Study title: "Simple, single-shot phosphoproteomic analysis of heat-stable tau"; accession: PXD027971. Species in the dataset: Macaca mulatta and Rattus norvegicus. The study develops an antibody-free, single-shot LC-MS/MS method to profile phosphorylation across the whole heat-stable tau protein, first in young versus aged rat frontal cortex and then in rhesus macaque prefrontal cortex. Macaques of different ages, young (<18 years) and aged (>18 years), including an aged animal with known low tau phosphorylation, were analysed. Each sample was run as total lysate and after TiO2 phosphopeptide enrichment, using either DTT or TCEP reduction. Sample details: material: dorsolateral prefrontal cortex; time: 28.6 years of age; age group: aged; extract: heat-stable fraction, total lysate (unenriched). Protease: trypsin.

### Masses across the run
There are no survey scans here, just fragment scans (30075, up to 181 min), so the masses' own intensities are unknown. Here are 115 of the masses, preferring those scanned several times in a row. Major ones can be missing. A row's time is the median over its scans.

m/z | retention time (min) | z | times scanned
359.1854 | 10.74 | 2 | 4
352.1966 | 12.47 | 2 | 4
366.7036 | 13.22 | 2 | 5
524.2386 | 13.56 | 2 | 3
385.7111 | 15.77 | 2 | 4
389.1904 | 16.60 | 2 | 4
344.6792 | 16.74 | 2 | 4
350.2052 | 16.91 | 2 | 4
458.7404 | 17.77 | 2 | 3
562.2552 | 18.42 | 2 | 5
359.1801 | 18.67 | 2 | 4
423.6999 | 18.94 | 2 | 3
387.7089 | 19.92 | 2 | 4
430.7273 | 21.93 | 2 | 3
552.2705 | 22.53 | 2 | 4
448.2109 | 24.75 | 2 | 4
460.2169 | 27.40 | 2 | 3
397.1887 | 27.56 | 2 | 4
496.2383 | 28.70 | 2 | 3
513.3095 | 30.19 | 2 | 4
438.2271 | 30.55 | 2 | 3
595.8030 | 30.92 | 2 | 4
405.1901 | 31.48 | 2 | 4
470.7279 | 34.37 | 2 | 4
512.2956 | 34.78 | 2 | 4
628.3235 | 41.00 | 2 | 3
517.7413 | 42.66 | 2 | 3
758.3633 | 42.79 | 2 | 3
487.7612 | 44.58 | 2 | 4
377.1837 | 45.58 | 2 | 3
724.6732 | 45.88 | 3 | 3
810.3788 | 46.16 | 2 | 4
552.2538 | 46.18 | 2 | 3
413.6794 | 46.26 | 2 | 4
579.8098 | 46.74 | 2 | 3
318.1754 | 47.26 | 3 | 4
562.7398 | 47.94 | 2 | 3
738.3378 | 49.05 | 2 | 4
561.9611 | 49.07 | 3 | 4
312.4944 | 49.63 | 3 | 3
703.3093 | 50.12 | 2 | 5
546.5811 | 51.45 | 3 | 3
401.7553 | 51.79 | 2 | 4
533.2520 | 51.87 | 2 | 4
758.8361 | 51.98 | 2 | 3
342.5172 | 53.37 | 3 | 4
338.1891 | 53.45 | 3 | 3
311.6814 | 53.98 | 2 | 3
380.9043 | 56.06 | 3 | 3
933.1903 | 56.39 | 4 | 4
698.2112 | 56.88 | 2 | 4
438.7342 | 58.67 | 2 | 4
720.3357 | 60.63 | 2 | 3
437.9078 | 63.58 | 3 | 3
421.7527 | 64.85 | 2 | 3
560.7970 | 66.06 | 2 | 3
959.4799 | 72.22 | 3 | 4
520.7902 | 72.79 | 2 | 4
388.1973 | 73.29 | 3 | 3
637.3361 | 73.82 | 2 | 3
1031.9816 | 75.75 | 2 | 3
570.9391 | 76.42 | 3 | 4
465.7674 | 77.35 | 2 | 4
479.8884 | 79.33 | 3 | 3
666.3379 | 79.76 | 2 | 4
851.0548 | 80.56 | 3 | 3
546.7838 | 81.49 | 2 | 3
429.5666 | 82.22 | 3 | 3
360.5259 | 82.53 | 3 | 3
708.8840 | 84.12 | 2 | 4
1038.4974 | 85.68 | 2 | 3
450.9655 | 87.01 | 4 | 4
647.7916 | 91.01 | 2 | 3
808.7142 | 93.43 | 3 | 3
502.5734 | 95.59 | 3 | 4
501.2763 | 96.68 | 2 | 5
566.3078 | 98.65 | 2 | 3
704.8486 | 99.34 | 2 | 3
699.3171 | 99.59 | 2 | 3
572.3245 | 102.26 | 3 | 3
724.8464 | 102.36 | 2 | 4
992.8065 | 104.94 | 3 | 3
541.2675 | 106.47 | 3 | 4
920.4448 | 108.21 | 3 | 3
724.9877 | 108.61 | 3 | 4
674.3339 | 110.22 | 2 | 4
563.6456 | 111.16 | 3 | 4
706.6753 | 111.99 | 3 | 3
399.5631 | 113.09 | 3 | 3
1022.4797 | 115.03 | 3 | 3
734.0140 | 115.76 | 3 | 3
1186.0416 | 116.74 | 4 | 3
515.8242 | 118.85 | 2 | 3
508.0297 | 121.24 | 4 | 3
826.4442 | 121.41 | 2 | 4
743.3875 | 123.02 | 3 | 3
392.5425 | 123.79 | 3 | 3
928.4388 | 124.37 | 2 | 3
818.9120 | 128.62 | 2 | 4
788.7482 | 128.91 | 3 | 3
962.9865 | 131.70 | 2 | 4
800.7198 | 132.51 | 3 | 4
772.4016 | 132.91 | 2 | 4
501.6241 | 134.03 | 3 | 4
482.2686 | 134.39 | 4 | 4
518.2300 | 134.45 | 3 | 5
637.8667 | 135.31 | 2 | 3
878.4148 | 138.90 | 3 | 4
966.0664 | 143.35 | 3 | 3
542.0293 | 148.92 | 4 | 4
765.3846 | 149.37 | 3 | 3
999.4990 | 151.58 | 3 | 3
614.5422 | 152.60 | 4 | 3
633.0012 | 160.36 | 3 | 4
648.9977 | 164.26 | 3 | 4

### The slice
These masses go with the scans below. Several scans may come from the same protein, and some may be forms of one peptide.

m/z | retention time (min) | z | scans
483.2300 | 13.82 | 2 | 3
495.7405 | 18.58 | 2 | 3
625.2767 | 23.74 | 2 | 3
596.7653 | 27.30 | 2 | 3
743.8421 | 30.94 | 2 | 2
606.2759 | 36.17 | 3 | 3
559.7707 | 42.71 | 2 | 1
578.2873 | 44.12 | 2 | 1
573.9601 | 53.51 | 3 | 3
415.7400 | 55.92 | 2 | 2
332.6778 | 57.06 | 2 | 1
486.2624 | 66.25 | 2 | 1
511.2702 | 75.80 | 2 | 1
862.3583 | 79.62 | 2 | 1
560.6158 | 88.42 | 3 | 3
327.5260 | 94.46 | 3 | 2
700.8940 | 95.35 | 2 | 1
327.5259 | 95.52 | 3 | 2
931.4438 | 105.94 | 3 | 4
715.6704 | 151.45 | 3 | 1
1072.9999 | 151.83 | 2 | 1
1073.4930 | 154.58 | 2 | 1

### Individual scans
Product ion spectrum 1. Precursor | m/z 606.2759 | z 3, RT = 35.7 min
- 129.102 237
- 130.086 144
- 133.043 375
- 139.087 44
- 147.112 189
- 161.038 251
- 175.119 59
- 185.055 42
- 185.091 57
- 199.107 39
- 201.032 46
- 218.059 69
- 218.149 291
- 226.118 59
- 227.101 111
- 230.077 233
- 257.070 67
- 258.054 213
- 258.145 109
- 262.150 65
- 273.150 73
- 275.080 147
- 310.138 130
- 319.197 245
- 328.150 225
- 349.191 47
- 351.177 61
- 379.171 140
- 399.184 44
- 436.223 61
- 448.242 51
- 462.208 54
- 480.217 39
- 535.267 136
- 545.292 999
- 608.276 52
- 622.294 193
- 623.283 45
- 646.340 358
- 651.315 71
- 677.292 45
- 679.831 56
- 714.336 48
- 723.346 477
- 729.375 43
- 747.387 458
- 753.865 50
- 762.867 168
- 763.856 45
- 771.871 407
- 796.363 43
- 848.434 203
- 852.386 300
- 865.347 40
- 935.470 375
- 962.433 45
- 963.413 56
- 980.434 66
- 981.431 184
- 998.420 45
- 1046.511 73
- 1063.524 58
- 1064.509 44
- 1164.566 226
Hits:
1) C[Carbamidomethyl]NPSGHTQSTTTPETAK (prob. 0.99)
From: Brain enriched myelin associated protein 1 (EGK_02280, G7N4H9)
Ion assignments:
  147.11 y1
  218.15 y2
  319.20 y3
  448.24 y4
  545.29 y5
  273.15 y5²⁺
  646.34 y6
  747.39 y7
  848.43 y8
  935.47 y9
  1063.52 y10
  1164.57 y11
  651.32 y12²⁺
  679.83 y13²⁺
  723.35 y14²⁺
  771.87 y15²⁺
  275.08 b2
  129.10 y1-H2O
  130.09 y1-NH3
  729.38 y7-H2O
  714.34 y14-H2O²⁺
  762.87 y15-H2O²⁺
  257.07 b2-H2O
  258.05 b2-NH3
  133.04 a1
  185.09 int. PS
  199.11 int. TP
  227.10 int. PE
  310.14 int. TPE-H2O
  328.15 int. TPE
  379.17 int. PSGH
  399.18 int. PETA
  480.22 int. PSGHT
  608.28 int. PSGHTQ

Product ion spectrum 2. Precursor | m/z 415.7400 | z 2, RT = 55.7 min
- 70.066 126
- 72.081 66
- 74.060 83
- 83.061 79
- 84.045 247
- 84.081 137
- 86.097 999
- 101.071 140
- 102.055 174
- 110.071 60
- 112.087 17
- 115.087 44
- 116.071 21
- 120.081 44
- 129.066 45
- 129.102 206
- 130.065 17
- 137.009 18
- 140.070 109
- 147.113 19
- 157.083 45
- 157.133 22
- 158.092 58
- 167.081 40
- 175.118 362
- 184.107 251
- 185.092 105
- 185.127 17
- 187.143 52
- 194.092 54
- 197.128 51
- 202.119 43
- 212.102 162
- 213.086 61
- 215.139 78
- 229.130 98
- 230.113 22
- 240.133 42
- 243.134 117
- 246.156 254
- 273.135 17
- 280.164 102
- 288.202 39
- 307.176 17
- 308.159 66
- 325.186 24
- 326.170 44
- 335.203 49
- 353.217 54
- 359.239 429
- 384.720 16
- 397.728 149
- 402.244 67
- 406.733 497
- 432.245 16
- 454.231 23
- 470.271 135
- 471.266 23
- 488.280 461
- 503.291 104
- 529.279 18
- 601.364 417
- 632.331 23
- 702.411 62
Hits:
1) QTLELAR (prob. 0.75)
2) QTLEIAR (prob. 0.25)
From: Ubiquilin-2 (UBQLN2, F6TBT9) (or a close relative)
Ion assignments for the leading candidate:
  175.12 y1
  246.16 y2
  359.24 y3
  488.28 y4
  601.36 y5
  702.41 y6
  230.11 b2
  158.09 y1-NH3
  229.13 y2-NH3
  470.27 y4-H2O
  212.10 b2-H2O
  213.09 b2-NH3
  325.19 b3-H2O
  326.17 b3-NH3
  454.23 b4-H2O
  101.07 a1
  202.12 a2
  406.73 precursor-H2O²⁺
  157.13 int. LA-CO
  185.13 int. LA
  187.14 int. TL-CO
  197.13 int. TL-H2O
  215.14 int. TL
  243.13 int. LE
  74.06 immonium T
  84.05 immonium E-H2O
  86.10 immonium L/I
  102.06 immonium E
  112.09 immonium R-NH3

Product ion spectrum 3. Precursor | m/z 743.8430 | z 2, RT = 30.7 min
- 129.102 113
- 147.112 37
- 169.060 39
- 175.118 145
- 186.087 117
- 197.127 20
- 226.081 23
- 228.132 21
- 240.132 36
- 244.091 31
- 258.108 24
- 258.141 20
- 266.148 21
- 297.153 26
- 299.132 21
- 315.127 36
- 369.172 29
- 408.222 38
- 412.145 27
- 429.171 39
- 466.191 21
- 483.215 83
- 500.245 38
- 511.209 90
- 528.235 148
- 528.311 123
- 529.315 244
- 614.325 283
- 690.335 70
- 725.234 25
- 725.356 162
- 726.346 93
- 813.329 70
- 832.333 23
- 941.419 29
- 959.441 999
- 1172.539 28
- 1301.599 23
Hits:
1) GQENVPGDSQQEAK (prob. 0.90)
From: Brain enriched myelin associated protein 1 (EGK_02280, G7N4H9)
Ion assignments:
  147.11 y1
  690.34 y6
  959.44 y9
  1172.54 y11
  1301.60 y12
  186.09 b2
  315.13 b3
  429.17 b4
  528.24 b5
  129.10 y1-H2O
  941.42 y9-H2O
  169.06 b2-NH3
  412.15 b4-NH3
  511.21 b5-NH3
  500.25 a5
  197.13 int. VP
  226.08 int. EN-H2O
  244.09 int. EN
  258.11 int. QE
  369.17 int. VPGD

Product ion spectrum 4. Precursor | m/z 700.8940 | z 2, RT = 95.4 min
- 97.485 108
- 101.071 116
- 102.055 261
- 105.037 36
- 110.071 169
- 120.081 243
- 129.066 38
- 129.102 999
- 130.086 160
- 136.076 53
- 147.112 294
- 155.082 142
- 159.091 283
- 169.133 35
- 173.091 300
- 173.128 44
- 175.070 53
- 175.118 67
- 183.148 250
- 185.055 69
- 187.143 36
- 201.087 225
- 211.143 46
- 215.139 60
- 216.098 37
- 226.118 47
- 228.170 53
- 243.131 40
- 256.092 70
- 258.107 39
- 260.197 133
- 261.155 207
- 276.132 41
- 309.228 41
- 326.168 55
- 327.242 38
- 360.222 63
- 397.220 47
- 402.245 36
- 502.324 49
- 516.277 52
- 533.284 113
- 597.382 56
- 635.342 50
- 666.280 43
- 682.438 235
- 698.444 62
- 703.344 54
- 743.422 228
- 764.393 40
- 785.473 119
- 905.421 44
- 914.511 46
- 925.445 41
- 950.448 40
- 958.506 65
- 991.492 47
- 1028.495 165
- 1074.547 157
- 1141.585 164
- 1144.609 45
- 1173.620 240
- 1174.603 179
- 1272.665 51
Hits:
1) KVVC[Carbamidomethyl]ESPVEIIK (prob. 0.99)
From: Brain enriched myelin associated protein 1 (EGK_02280, G7N4H9)
Ion assignments:
  147.11 y1
  260.20 y2
  502.32 y4
  698.44 y6
  785.47 y7
  914.51 y8
  1074.55 y9
  1173.62 y10
  1272.67 y11
  228.17 b2
  327.24 b3
  703.34 b6
  1028.50 b9
  1141.59 b10
  129.10 y1-H2O
  130.09 y1-NH3
  211.14 b2-NH3
  309.23 b3-H2O
  326.17 int. PVE
  102.06 immonium E

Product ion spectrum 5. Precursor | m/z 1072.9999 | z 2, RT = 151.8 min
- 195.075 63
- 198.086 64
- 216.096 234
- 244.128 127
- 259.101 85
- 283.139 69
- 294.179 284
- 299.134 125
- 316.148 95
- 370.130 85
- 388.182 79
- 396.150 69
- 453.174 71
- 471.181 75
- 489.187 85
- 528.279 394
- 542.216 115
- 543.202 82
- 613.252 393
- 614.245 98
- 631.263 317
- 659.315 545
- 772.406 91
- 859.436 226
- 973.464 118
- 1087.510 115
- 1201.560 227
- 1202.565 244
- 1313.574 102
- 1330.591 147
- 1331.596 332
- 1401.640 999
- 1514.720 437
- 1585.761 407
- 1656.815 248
Hits:
1) GDSQTAAIAENNNSIMSFFK (prob. 0.99)
From: Brain enriched myelin associated protein 1 (EGK_02280, G7N4H9)
Ion assignments:
  294.18 y2
  528.28 y4
  659.32 y5
  772.41 y6
  859.44 y7
  973.46 y8
  1087.51 y9
  1201.56 y10
  1330.59 y11
  1401.64 y12
  1514.72 y13
  1585.76 y14
  1656.82 y15
  489.19 b5
  631.26 b7
  1313.57 y11-NH3
  370.13 b4-H2O
  471.18 b5-H2O
  542.22 b6-H2O
  543.20 b6-NH3
  613.25 b7-H2O
  614.25 b7-NH3
  198.09 int. SQ-H2O
  216.10 int. SQ
  244.13 int. TAA
  388.18 int. SQTA
  1202.57 y10 isotope

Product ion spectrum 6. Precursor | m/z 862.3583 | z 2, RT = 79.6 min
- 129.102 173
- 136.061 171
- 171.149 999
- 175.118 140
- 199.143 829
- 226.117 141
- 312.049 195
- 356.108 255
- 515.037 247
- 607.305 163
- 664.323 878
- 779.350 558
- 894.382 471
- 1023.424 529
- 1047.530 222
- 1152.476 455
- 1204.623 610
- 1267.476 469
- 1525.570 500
Hits:
1) VVEEDEEDDGGIMMR (prob. 0.99)
From: Sodium/hydrogen exchanger (SLC9A1, H9FYP5)
Ion assignments:
  175.12 y1
  607.31 y5
  664.32 y6
  779.35 y7
  894.38 y8
  1023.42 y9
  1152.48 y10
  1267.48 y11
  1525.57 y13
  199.14 b2
  171.15 a2

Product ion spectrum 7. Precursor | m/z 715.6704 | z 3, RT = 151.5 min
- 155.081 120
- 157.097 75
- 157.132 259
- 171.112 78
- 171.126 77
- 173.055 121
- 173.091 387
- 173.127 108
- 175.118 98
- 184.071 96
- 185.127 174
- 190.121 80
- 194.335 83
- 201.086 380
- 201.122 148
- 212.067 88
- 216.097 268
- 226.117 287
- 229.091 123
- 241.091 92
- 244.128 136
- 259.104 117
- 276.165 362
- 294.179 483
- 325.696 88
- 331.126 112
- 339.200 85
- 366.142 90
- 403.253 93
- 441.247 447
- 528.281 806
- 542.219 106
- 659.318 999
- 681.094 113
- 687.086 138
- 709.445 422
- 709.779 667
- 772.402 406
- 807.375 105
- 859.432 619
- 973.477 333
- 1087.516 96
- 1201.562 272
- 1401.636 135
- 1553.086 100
The same neutral mass as scan 5, in a different charge state and at about the same time. Recurring here: that scan's y4, y5, y6, y7, y8, y9, y10 and y12.
Hits:
1) GDSQTAAIAENNNSIMSFFK (prob. 0.99)
From: Brain enriched myelin associated protein 1 (EGK_02280, G7N4H9)
Ion assignments:
  294.18 y2
  441.25 y3
  528.28 y4
  659.32 y5
  772.40 y6
  859.43 y7
  973.48 y8
  1087.52 y9
  1201.56 y10
  1401.64 y12
  173.06 b2
  542.22 b6-H2O
  155.08 int. TA-H2O
  157.13 int. AI-CO
  173.09 int. TA
  173.13 int. SI-CO
  185.13 int. AI
  201.09 int. AE
  201.12 int. SI
  216.10 int. SQ
  226.12 int. TAA-H2O
  229.09 int. NN
  244.13 int. TAA

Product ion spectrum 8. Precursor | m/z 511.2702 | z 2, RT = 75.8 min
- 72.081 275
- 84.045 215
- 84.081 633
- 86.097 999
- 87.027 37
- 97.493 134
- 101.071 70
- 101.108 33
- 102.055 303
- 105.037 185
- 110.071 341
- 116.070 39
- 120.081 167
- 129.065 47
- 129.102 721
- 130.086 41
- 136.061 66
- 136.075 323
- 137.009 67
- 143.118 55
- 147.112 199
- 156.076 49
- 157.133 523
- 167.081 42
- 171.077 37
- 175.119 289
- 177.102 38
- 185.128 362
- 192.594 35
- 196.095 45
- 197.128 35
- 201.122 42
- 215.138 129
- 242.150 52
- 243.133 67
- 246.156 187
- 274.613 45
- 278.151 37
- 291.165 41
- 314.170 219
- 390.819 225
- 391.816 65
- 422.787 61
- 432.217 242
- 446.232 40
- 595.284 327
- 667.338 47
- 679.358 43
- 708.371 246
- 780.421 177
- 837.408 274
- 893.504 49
Hits:
1) ALEIYGAER (prob. 0.99)
From: TSPY like 1 (TSPYL1, H9FZ82)
Ion assignments:
  175.12 y1
  432.22 y4
  595.28 y5
  708.37 y6
  837.41 y7
  185.13 b2
  314.17 b3
  157.13 a2
  101.07 int. GA-CO
  129.07 int. GA
  215.14 int. LE-CO
  243.13 int. LE
  84.05 immonium E-H2O
  86.10 immonium L/I
  102.06 immonium E
  136.08 immonium Y

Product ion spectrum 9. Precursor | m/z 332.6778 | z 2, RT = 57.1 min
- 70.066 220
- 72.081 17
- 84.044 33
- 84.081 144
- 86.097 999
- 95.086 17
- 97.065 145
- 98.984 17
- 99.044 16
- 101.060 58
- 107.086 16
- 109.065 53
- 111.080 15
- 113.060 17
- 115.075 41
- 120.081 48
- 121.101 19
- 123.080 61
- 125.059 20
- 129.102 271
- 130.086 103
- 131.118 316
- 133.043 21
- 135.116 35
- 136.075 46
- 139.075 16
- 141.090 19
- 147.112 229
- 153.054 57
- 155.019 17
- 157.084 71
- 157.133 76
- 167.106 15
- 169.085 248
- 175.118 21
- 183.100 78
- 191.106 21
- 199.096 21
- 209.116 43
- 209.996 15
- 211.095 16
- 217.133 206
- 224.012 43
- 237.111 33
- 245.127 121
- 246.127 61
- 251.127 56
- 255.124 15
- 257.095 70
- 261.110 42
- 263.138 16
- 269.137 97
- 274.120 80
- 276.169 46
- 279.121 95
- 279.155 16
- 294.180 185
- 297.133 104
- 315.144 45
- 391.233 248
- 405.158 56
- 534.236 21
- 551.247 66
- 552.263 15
Hits: no peptide assigned

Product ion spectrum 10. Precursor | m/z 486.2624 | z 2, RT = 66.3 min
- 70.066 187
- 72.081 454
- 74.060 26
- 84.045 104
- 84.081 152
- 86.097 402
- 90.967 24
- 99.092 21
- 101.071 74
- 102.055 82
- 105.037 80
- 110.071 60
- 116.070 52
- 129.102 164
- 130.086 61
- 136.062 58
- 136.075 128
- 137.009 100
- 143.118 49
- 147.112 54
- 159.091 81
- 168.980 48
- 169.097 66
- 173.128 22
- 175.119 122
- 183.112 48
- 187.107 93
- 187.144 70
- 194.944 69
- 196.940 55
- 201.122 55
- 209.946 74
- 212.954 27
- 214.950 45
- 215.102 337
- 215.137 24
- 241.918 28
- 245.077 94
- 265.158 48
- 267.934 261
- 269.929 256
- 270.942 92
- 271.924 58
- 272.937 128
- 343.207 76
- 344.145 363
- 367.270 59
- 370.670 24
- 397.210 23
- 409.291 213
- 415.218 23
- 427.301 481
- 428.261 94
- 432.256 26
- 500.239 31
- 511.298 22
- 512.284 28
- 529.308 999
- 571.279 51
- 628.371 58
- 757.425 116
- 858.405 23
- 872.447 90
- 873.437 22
Hits:
1) VDEVPGLSR (prob. 0.99)
From: Brain enriched myelin associated protein 1 (EGK_02280, G7N4H9)
Ion assignments:
  175.12 y1
  432.26 y4
  529.31 y5
  265.16 y5²⁺
  628.37 y6
  757.43 y7
  872.45 y8
  215.10 b2
  344.15 b3
  511.30 y5-H2O
  512.28 y5-NH3
  187.11 a2
  173.13 int. LS-CO
  183.11 int. LS-H2O
  201.12 int. LS
  245.08 int. DE
  70.07 immonium P
  72.08 immonium V
  84.05 immonium E-H2O
  86.10 immonium L/I
  102.06 immonium E

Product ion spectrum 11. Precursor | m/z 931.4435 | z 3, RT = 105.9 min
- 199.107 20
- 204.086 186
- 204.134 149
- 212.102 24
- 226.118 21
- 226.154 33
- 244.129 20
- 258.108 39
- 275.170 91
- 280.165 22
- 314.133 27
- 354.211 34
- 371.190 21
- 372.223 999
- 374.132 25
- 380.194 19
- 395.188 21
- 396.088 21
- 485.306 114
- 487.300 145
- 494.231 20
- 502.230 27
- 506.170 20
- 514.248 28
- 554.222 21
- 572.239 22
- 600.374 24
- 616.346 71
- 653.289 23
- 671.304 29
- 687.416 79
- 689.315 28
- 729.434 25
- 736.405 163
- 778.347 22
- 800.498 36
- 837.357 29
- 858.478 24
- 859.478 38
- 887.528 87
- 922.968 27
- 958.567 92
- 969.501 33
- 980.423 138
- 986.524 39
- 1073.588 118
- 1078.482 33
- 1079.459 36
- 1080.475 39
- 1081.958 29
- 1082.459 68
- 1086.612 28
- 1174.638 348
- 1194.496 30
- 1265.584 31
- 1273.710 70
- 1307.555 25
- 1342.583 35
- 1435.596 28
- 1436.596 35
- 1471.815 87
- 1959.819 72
Hits:
1) GGPPGQFHDNAN[Deamidated]GGQNGTVQEIMIPAGK (prob. 0.60)
2) GGPPGQFHDN[Deamidated]ANGGQNGTVQEIMIPAGK (prob. 0.20)
From: Far upstream element-binding protein 2 (KHSRP, F7G3Z1), if the peptide is right
Ion assignments for the leading candidate:
  204.13 y2
  275.17 y3
  372.22 y4
  485.31 y5
  616.35 y6
  729.43 y7
  858.48 y8
  986.52 y9
  212.10 b3
  494.23 b6
  1078.48 b11
  1307.56 b14
  1435.60 b15
  354.21 y4-H2O
  969.50 y9-NH3
  1080.48 b22-NH3²⁺
  226.12 int. PAG
  371.19 int. QEI
  380.19 int. PPGQ
  502.23 int. QEIM
  1436.60 b15 isotope

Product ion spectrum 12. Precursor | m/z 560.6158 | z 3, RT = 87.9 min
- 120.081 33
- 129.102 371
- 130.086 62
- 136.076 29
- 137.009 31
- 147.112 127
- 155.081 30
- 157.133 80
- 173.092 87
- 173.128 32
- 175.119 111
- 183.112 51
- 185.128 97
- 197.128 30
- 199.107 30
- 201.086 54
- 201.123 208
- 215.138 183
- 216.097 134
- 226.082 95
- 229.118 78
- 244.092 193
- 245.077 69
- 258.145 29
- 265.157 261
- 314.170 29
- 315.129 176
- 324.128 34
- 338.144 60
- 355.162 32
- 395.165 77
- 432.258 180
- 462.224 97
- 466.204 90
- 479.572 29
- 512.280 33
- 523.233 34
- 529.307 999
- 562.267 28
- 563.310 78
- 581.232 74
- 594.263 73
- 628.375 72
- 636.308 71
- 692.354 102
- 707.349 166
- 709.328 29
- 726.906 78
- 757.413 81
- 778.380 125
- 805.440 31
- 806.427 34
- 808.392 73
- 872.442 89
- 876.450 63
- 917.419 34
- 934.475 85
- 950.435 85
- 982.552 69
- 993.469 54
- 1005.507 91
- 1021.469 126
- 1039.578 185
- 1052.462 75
Relative to scan 10, this peptide measures about 708.32 Da heavier. Shared peaks include scan 10's y1, y4, y5, y5²⁺, y6, y7 and y8. Shifted by that mass: that scan's b3 to 1052.46 (b9 here).
Hits:
1) AEHQDKVDEVPGLSR (prob. 0.99)
From: Brain enriched myelin associated protein 1 (EGK_02280, G7N4H9)
Ion assignments:
  175.12 y1
  432.26 y4
  529.31 y5
  265.16 y5²⁺
  628.38 y6
  757.41 y7
  872.44 y8
  201.09 b2
  338.14 b3
  466.20 b4
  581.23 b5
  709.33 b6
  355.16 b6²⁺
  808.39 b7
  1052.46 b9
  512.28 y5-NH3
  173.09 a2
  258.15 int. GLS
  395.17 int. EHQ

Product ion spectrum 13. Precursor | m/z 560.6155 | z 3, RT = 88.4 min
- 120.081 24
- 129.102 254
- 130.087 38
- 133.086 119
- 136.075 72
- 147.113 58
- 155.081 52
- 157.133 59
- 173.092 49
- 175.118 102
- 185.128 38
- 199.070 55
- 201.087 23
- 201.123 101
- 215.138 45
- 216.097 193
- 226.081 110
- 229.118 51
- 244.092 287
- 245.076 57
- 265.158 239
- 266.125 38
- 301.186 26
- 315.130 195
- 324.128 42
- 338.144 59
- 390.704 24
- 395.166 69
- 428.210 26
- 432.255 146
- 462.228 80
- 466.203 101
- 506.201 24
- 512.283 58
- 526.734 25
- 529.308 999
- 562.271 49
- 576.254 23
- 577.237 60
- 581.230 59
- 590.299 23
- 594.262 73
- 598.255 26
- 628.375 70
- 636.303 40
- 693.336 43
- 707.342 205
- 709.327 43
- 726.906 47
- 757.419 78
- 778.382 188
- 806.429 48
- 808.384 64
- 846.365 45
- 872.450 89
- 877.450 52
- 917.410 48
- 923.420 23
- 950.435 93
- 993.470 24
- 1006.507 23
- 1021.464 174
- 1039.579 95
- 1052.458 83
The same precursor as scan 12. The peaks in common include scan 12's b9, y1, y4, y5, y5²⁺, y6, y7 and y8.
Hits:
1) AEHQDKVDEVPGLSR (prob. 0.99)
From: Brain enriched myelin associated protein 1 (EGK_02280, G7N4H9)
Ion assignments:
  175.12 y1
  432.26 y4
  529.31 y5
  265.16 y5²⁺
  628.38 y6
  757.42 y7
  872.45 y8
  201.09 b2
  338.14 b3
  466.20 b4
  581.23 b5
  709.33 b6
  923.42 b8
  1052.46 b9
  526.73 b9²⁺
  512.28 y5-NH3
  428.21 y8-NH3²⁺
  173.09 a2
  155.08 int. PG
  201.12 int. LS
  216.10 int. QD-CO
  229.12 int. EV
  244.09 int. QD
  245.08 int. DE
  266.13 int. HQ
  395.17 int. EHQ

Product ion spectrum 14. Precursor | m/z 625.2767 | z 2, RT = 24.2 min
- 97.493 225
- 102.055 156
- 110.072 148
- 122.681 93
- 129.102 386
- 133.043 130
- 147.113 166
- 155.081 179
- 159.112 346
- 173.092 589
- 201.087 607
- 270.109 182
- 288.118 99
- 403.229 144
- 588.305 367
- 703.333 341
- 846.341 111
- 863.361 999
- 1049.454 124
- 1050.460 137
Hits:
1) AESVC[Carbamidomethyl]DGQAGQK (prob. 0.99)
From: Brain enriched myelin associated protein 1 (EGK_02280, G7N4H9)
Ion assignments:
  147.11 y1
  403.23 y4
  588.31 y6
  703.33 y7
  863.36 y8
  1049.45 y10
  201.09 b2
  288.12 b3
  129.10 y1-H2O
  846.34 y8-NH3
  270.11 b3-H2O
  173.09 a2
  102.06 immonium E
  133.04 immonium C(cam)
  1050.46 y10 isotope

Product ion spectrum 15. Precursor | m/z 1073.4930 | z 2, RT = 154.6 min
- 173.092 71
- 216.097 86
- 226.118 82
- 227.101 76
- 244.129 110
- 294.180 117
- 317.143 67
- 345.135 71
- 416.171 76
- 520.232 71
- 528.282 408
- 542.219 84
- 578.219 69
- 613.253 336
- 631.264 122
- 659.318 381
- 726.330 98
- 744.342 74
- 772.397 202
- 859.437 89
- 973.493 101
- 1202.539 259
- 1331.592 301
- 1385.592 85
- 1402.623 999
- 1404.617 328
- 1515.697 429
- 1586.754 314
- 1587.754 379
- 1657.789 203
Hits:
1) GDSQTAAIAENN[Deamidated]NSIMSFFK (prob. 0.45)
2) GDSQTAAIAEN[Deamidated]NNSIMSFFK (prob. 0.30)
3) GDSQTAAIAENNN[Deamidated]SIMSFFK (prob. 0.20)
From: Brain enriched myelin associated protein 1 (EGK_02280, G7N4H9)
Ion assignments for the leading candidate:
  294.18 y2
  528.28 y4
  659.32 y5
  772.40 y6
  859.44 y7
  973.49 y8
  1202.54 y10
  1331.59 y11
  1402.62 y12
  1515.70 y13
  1586.75 y14
  1657.79 y15
  631.26 b7
  744.34 b8
  1385.59 y12-NH3
  542.22 b6-H2O
  613.25 b7-H2O
  726.33 b8-H2O
  173.09 int. TA
  216.10 int. SQ
  226.12 int. TAA-H2O
  244.13 int. TAA
  317.14 int. SQT
  1587.75 y14 isotope

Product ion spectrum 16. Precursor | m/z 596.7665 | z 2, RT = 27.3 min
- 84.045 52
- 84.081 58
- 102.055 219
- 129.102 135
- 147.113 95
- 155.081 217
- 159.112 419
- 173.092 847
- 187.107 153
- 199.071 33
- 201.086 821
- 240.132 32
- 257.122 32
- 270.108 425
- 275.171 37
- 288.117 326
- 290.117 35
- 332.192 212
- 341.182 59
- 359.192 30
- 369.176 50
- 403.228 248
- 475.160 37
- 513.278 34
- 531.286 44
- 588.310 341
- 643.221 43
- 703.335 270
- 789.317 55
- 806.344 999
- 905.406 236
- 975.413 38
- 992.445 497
Compared with scan 14, this peptide measures about 57.02 Da lighter. Shared peaks include that scan's b2, b3, y1, y4, y6 and y7. Moved by the same mass: scan 14's y8 to 806.34, y10 to 992.45.
Hits:
1) AESVCDGQAGQK (prob. 0.99)
From: Brain enriched myelin associated protein 1 (EGK_02280, G7N4H9)
Ion assignments:
  147.11 y1
  275.17 y2
  332.19 y3
  403.23 y4
  531.29 y5
  588.31 y6
  703.34 y7
  806.34 y8
  905.41 y9
  992.45 y10
  201.09 b2
  288.12 b3
  129.10 y1-H2O
  789.32 y8-NH3
  975.41 y10-NH3
  270.11 b3-H2O
  369.18 b4-H2O
  173.09 a2
  159.11 int. SV-CO
  187.11 int. SV
  257.12 int. GQA
  290.12 int. SVC
  84.05 immonium E-H2O
  84.08 immonium K-NH3
  102.06 immonium E

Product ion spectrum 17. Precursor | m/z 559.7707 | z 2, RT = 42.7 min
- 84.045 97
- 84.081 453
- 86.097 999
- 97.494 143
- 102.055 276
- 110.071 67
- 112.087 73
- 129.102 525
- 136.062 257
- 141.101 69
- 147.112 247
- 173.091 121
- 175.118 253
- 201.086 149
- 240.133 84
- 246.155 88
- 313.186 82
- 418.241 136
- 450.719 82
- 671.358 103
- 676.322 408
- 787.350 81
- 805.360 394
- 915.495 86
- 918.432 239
Hits:
1) EALEEETAAR (prob. 0.99)
From: Rab GTPase-binding effector protein 2 (RABEP2, F7DWW4)
Ion assignments:
  175.12 y1
  246.16 y2
  418.24 y4
  676.32 y6
  805.36 y7
  201.09 b2
  787.35 y7-H2O
  450.72 y8-H2O²⁺
  102.06 a1
  173.09 a2
  84.05 immonium E-H2O
  86.10 immonium L/I
  112.09 immonium R-NH3

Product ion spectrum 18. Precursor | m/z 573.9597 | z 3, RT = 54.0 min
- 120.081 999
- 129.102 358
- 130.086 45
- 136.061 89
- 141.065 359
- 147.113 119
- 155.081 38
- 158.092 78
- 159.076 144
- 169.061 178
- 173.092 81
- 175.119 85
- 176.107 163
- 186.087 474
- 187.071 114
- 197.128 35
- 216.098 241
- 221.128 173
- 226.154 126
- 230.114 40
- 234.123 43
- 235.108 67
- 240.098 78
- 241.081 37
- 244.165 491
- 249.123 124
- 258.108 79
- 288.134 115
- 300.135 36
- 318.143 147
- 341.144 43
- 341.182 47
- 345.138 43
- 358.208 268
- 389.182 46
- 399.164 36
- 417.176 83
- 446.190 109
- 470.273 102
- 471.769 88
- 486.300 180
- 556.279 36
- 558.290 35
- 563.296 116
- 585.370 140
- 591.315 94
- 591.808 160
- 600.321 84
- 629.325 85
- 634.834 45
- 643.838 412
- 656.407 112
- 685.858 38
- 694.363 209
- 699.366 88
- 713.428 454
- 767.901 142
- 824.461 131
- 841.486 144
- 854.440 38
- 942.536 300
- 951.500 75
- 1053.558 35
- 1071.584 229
Hits:
1) ANFTSQETQGAVKNPK (prob. 0.99)
From: Brain enriched myelin associated protein 1 (EGK_02280, G7N4H9)
Ion assignments:
  147.11 y1
  244.17 y2
  358.21 y3
  486.30 y4
  585.37 y5
  656.41 y6
  713.43 y7
  841.49 y8
  942.54 y9
  471.77 y9²⁺
  1071.58 y10
  600.32 y11²⁺
  643.84 y12²⁺
  694.36 y13²⁺
  767.90 y14²⁺
  186.09 b2
  129.10 y1-H2O
  130.09 y1-NH3
  226.15 y2-H2O
  341.18 y3-NH3
  824.46 y8-NH3
  1053.56 y10-H2O
  591.32 y11-H2O²⁺
  591.81 y11-NH3²⁺
  634.83 y12-H2O²⁺
  169.06 b2-NH3
  417.18 b4-NH3
  158.09 a2
  216.10 int. SQ
  221.13 int. FT-CO
  230.11 int. TQ
  240.10 int. QE-H2O
  249.12 int. FT
  258.11 int. QE
  345.14 int. SQE
  446.19 int. TSQE
  120.08 immonium F

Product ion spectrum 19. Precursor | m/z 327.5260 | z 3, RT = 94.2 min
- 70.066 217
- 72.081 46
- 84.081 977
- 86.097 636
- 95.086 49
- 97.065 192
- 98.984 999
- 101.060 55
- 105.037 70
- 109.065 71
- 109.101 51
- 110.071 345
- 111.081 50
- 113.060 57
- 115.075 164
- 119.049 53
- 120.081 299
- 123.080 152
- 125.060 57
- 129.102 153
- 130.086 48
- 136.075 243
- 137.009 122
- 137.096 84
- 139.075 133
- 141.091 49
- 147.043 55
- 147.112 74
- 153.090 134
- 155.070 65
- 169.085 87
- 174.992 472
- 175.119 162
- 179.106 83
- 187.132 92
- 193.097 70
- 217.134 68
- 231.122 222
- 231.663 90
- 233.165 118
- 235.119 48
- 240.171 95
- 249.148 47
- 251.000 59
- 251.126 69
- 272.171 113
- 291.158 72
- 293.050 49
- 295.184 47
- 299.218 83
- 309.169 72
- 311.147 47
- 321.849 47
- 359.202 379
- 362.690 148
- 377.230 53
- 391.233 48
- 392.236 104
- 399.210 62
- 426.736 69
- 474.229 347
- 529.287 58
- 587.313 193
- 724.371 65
Hits:
1) KKHLDSPR (prob. 0.99)
From: Brain enriched myelin associated protein 1 (EGK_02280, G7N4H9)
Ion assignments:
  175.12 y1
  272.17 y2
  359.20 y3
  474.23 y4
  587.31 y5
  724.37 y6
  362.69 y6²⁺
  426.74 y7²⁺
  129.10 b2²⁺
  240.17 b2-NH3
  377.23 b3-NH3
  321.85 precursor-NH3³⁺
  70.07 immonium P
  84.08 immonium K-NH3
  86.10 immonium L/I
  110.07 immonium H

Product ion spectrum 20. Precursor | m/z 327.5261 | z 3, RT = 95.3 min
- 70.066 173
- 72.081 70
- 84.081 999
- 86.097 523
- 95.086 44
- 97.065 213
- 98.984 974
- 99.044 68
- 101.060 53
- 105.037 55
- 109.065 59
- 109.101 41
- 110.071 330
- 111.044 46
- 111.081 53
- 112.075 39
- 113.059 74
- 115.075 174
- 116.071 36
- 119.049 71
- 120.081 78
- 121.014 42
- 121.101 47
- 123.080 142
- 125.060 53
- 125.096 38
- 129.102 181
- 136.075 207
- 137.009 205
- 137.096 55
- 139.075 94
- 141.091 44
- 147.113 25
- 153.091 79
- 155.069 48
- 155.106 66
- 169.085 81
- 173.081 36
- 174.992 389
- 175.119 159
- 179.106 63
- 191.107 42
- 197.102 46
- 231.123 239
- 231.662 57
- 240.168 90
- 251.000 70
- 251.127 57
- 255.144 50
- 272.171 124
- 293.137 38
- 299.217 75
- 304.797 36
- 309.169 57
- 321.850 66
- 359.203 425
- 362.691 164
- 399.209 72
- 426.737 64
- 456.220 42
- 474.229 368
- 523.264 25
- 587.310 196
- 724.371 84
The same precursor as scan 19. Recurring here: that scan's y1, y2, y3, y4, y5, y6, y6²⁺ and y7²⁺.
Hits:
1) KKHLDSPR (prob. 0.99)
From: Brain enriched myelin associated protein 1 (EGK_02280, G7N4H9)
Ion assignments:
  175.12 y1
  272.17 y2
  359.20 y3
  474.23 y4
  587.31 y5
  724.37 y6
  362.69 y6²⁺
  426.74 y7²⁺
  129.10 b2²⁺
  255.14 y2-NH3
  456.22 y4-H2O
  240.17 b2-NH3
  321.85 precursor-NH3³⁺
  70.07 immonium P
  84.08 immonium K-NH3
  86.10 immonium L/I
  110.07 immonium H

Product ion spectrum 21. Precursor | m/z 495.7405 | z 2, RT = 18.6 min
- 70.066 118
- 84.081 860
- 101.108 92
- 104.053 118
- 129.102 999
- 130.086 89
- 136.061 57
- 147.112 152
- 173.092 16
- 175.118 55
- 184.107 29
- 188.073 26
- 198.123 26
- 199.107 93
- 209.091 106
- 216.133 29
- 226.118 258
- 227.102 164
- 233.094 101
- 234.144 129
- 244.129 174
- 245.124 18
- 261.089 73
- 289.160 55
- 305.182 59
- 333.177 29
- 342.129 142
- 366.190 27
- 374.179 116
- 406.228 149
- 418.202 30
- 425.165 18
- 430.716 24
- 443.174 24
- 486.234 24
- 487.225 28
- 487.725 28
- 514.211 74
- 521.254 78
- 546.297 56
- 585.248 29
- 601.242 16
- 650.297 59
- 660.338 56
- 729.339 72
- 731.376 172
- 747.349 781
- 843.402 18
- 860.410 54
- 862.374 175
Hits:
1) KDPEDTASK (prob. 0.99)
From: Brain enriched myelin associated protein 1 (EGK_02280, G7N4H9)
Ion assignments:
  147.11 y1
  234.14 y2
  305.18 y3
  406.23 y4
  521.25 y5
  650.30 y6
  747.35 y7
  374.18 y7²⁺
  862.37 y8
  244.13 b2
  585.25 b5
  129.10 y1-H2O
  130.09 y1-NH3
  729.34 y7-H2O
  226.12 b2-H2O
  227.10 b2-NH3
  101.11 a1
  216.13 a2
  487.23 precursor-NH3²⁺
  173.09 int. TA
  342.13 int. DPE
  443.17 int. PEDT
  514.21 int. PEDTA
  601.24 int. PEDTAS
  70.07 immonium P
  84.08 immonium K-NH3
  487.73 precursor-NH3²⁺ isotope

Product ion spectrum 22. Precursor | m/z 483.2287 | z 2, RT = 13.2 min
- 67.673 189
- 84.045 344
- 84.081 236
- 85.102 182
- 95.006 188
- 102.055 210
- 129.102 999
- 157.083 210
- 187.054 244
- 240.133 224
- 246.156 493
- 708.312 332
Hits:
1) KEWEM[Oxidation]AR (prob. 0.70)
From: Voltage-dependent R-type calcium channel subunit alpha (CACNA1E, F7GGV6), if the peptide is right
Ion assignments:
  246.16 y2
  708.31 y5
  240.13 b2-H2O
  84.05 immonium E-H2O
  84.08 immonium K-NH3
  102.06 immonium E

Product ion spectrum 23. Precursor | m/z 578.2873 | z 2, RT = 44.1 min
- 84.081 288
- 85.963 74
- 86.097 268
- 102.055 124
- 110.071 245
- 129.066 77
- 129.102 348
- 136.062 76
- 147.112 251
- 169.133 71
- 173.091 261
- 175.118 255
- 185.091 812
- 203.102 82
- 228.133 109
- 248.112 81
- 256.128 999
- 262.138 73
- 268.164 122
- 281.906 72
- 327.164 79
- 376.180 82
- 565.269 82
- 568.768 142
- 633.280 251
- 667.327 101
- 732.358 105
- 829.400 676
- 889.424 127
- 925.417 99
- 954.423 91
Hits:
1) [Acetyl]-AAAAPVAADNDK (prob. 0.99)
From: Rab GTPase-binding effector protein 2 (RABEP2, F7DWW4)
Ion assignments:
  147.11 y1
  262.14 y2
  376.18 y3
  633.28 y6
  829.40 y8
  185.09 b2
  256.13 b3
  327.16 b4
  129.10 y1-H2O
  228.13 a3
  268.16 int. APV
  84.08 immonium K-NH3

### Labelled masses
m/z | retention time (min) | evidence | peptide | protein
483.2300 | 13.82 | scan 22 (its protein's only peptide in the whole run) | KEWEM[Oxidation]AR (uncertain) | CACNA1E, if the peptide is right (rests on one peptide)
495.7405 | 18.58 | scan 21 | KDPEDTASK | Brain enriched myelin associated protein 1 (G7N4H9)
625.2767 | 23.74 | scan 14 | AESVC[Carbamidomethyl]DGQAGQK | Brain enriched myelin associated protein 1 (G7N4H9)
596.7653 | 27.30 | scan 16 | AESVCDGQAGQK | Brain enriched myelin associated protein 1 (G7N4H9)
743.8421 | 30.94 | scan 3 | GQENVPGDSQQEAK | Brain enriched myelin associated protein 1 (G7N4H9)
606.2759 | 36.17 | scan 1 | C[Carbamidomethyl]NPSGHTQSTTTPETAK | Brain enriched myelin associated protein 1 (G7N4H9)
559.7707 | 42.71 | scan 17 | EALEEETAAR | RABEP2
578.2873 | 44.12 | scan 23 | [Acetyl]-AAAAPVAADNDK | RABEP2
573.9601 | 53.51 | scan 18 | ANFTSQETQGAVKNPK | Brain enriched myelin associated protein 1 (G7N4H9)
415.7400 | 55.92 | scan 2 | QTLELAR (I or L uncertain) | UBQLN2 (or a close relative)
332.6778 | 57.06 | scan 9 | unassigned | -
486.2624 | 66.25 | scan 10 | VDEVPGLSR | Brain enriched myelin associated protein 1 (G7N4H9)
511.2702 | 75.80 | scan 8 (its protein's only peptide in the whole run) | ALEIYGAER | TSPYL1 (rests on one peptide)
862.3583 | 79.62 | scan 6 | VVEEDEEDDGGIMMR | SLC9A1
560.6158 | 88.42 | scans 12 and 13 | AEHQDKVDEVPGLSR | Brain enriched myelin associated protein 1 (G7N4H9)
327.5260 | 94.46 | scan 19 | KKHLDSPR | Brain enriched myelin associated protein 1 (G7N4H9)
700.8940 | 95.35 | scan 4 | KVVC[Carbamidomethyl]ESPVEIIK | Brain enriched myelin associated protein 1 (G7N4H9)
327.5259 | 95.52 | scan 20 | KKHLDSPR | Brain enriched myelin associated protein 1 (G7N4H9)
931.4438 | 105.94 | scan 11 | GGPPGQFHDNAN[Deamidated]GGQNGTVQEIMIPAGK (uncertain) | KHSRP, if the peptide is right
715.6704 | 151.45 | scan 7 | GDSQTAAIAENNNSIMSFFK | Brain enriched myelin associated protein 1 (G7N4H9)
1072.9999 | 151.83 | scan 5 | GDSQTAAIAENNNSIMSFFK | Brain enriched myelin associated protein 1 (G7N4H9)
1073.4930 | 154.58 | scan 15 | GDSQTAAIAENN[Deamidated]NSIMSFFK (site uncertain) | Brain enriched myelin associated protein 1 (G7N4H9)

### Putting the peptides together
- Scans 1, 3, 4, 5, 7, 10, 12, 13, 14, 15, 16, 18, 19, 20 and 21: 10 peptides of Brain enriched myelin associated protein 1 (EGK_02280, G7N4H9). These scans cover residues 203-216, 218-232, 273-292, 304-324, 335-342, 371-386, 388-404 and 425-436 of its 614 residues.
- Scans 17 and 23: 2 peptides of Rab GTPase-binding effector protein 2 (RABEP2, F7DWW4). These scans cover residues 2-13 and 451-460 of its 568 residues.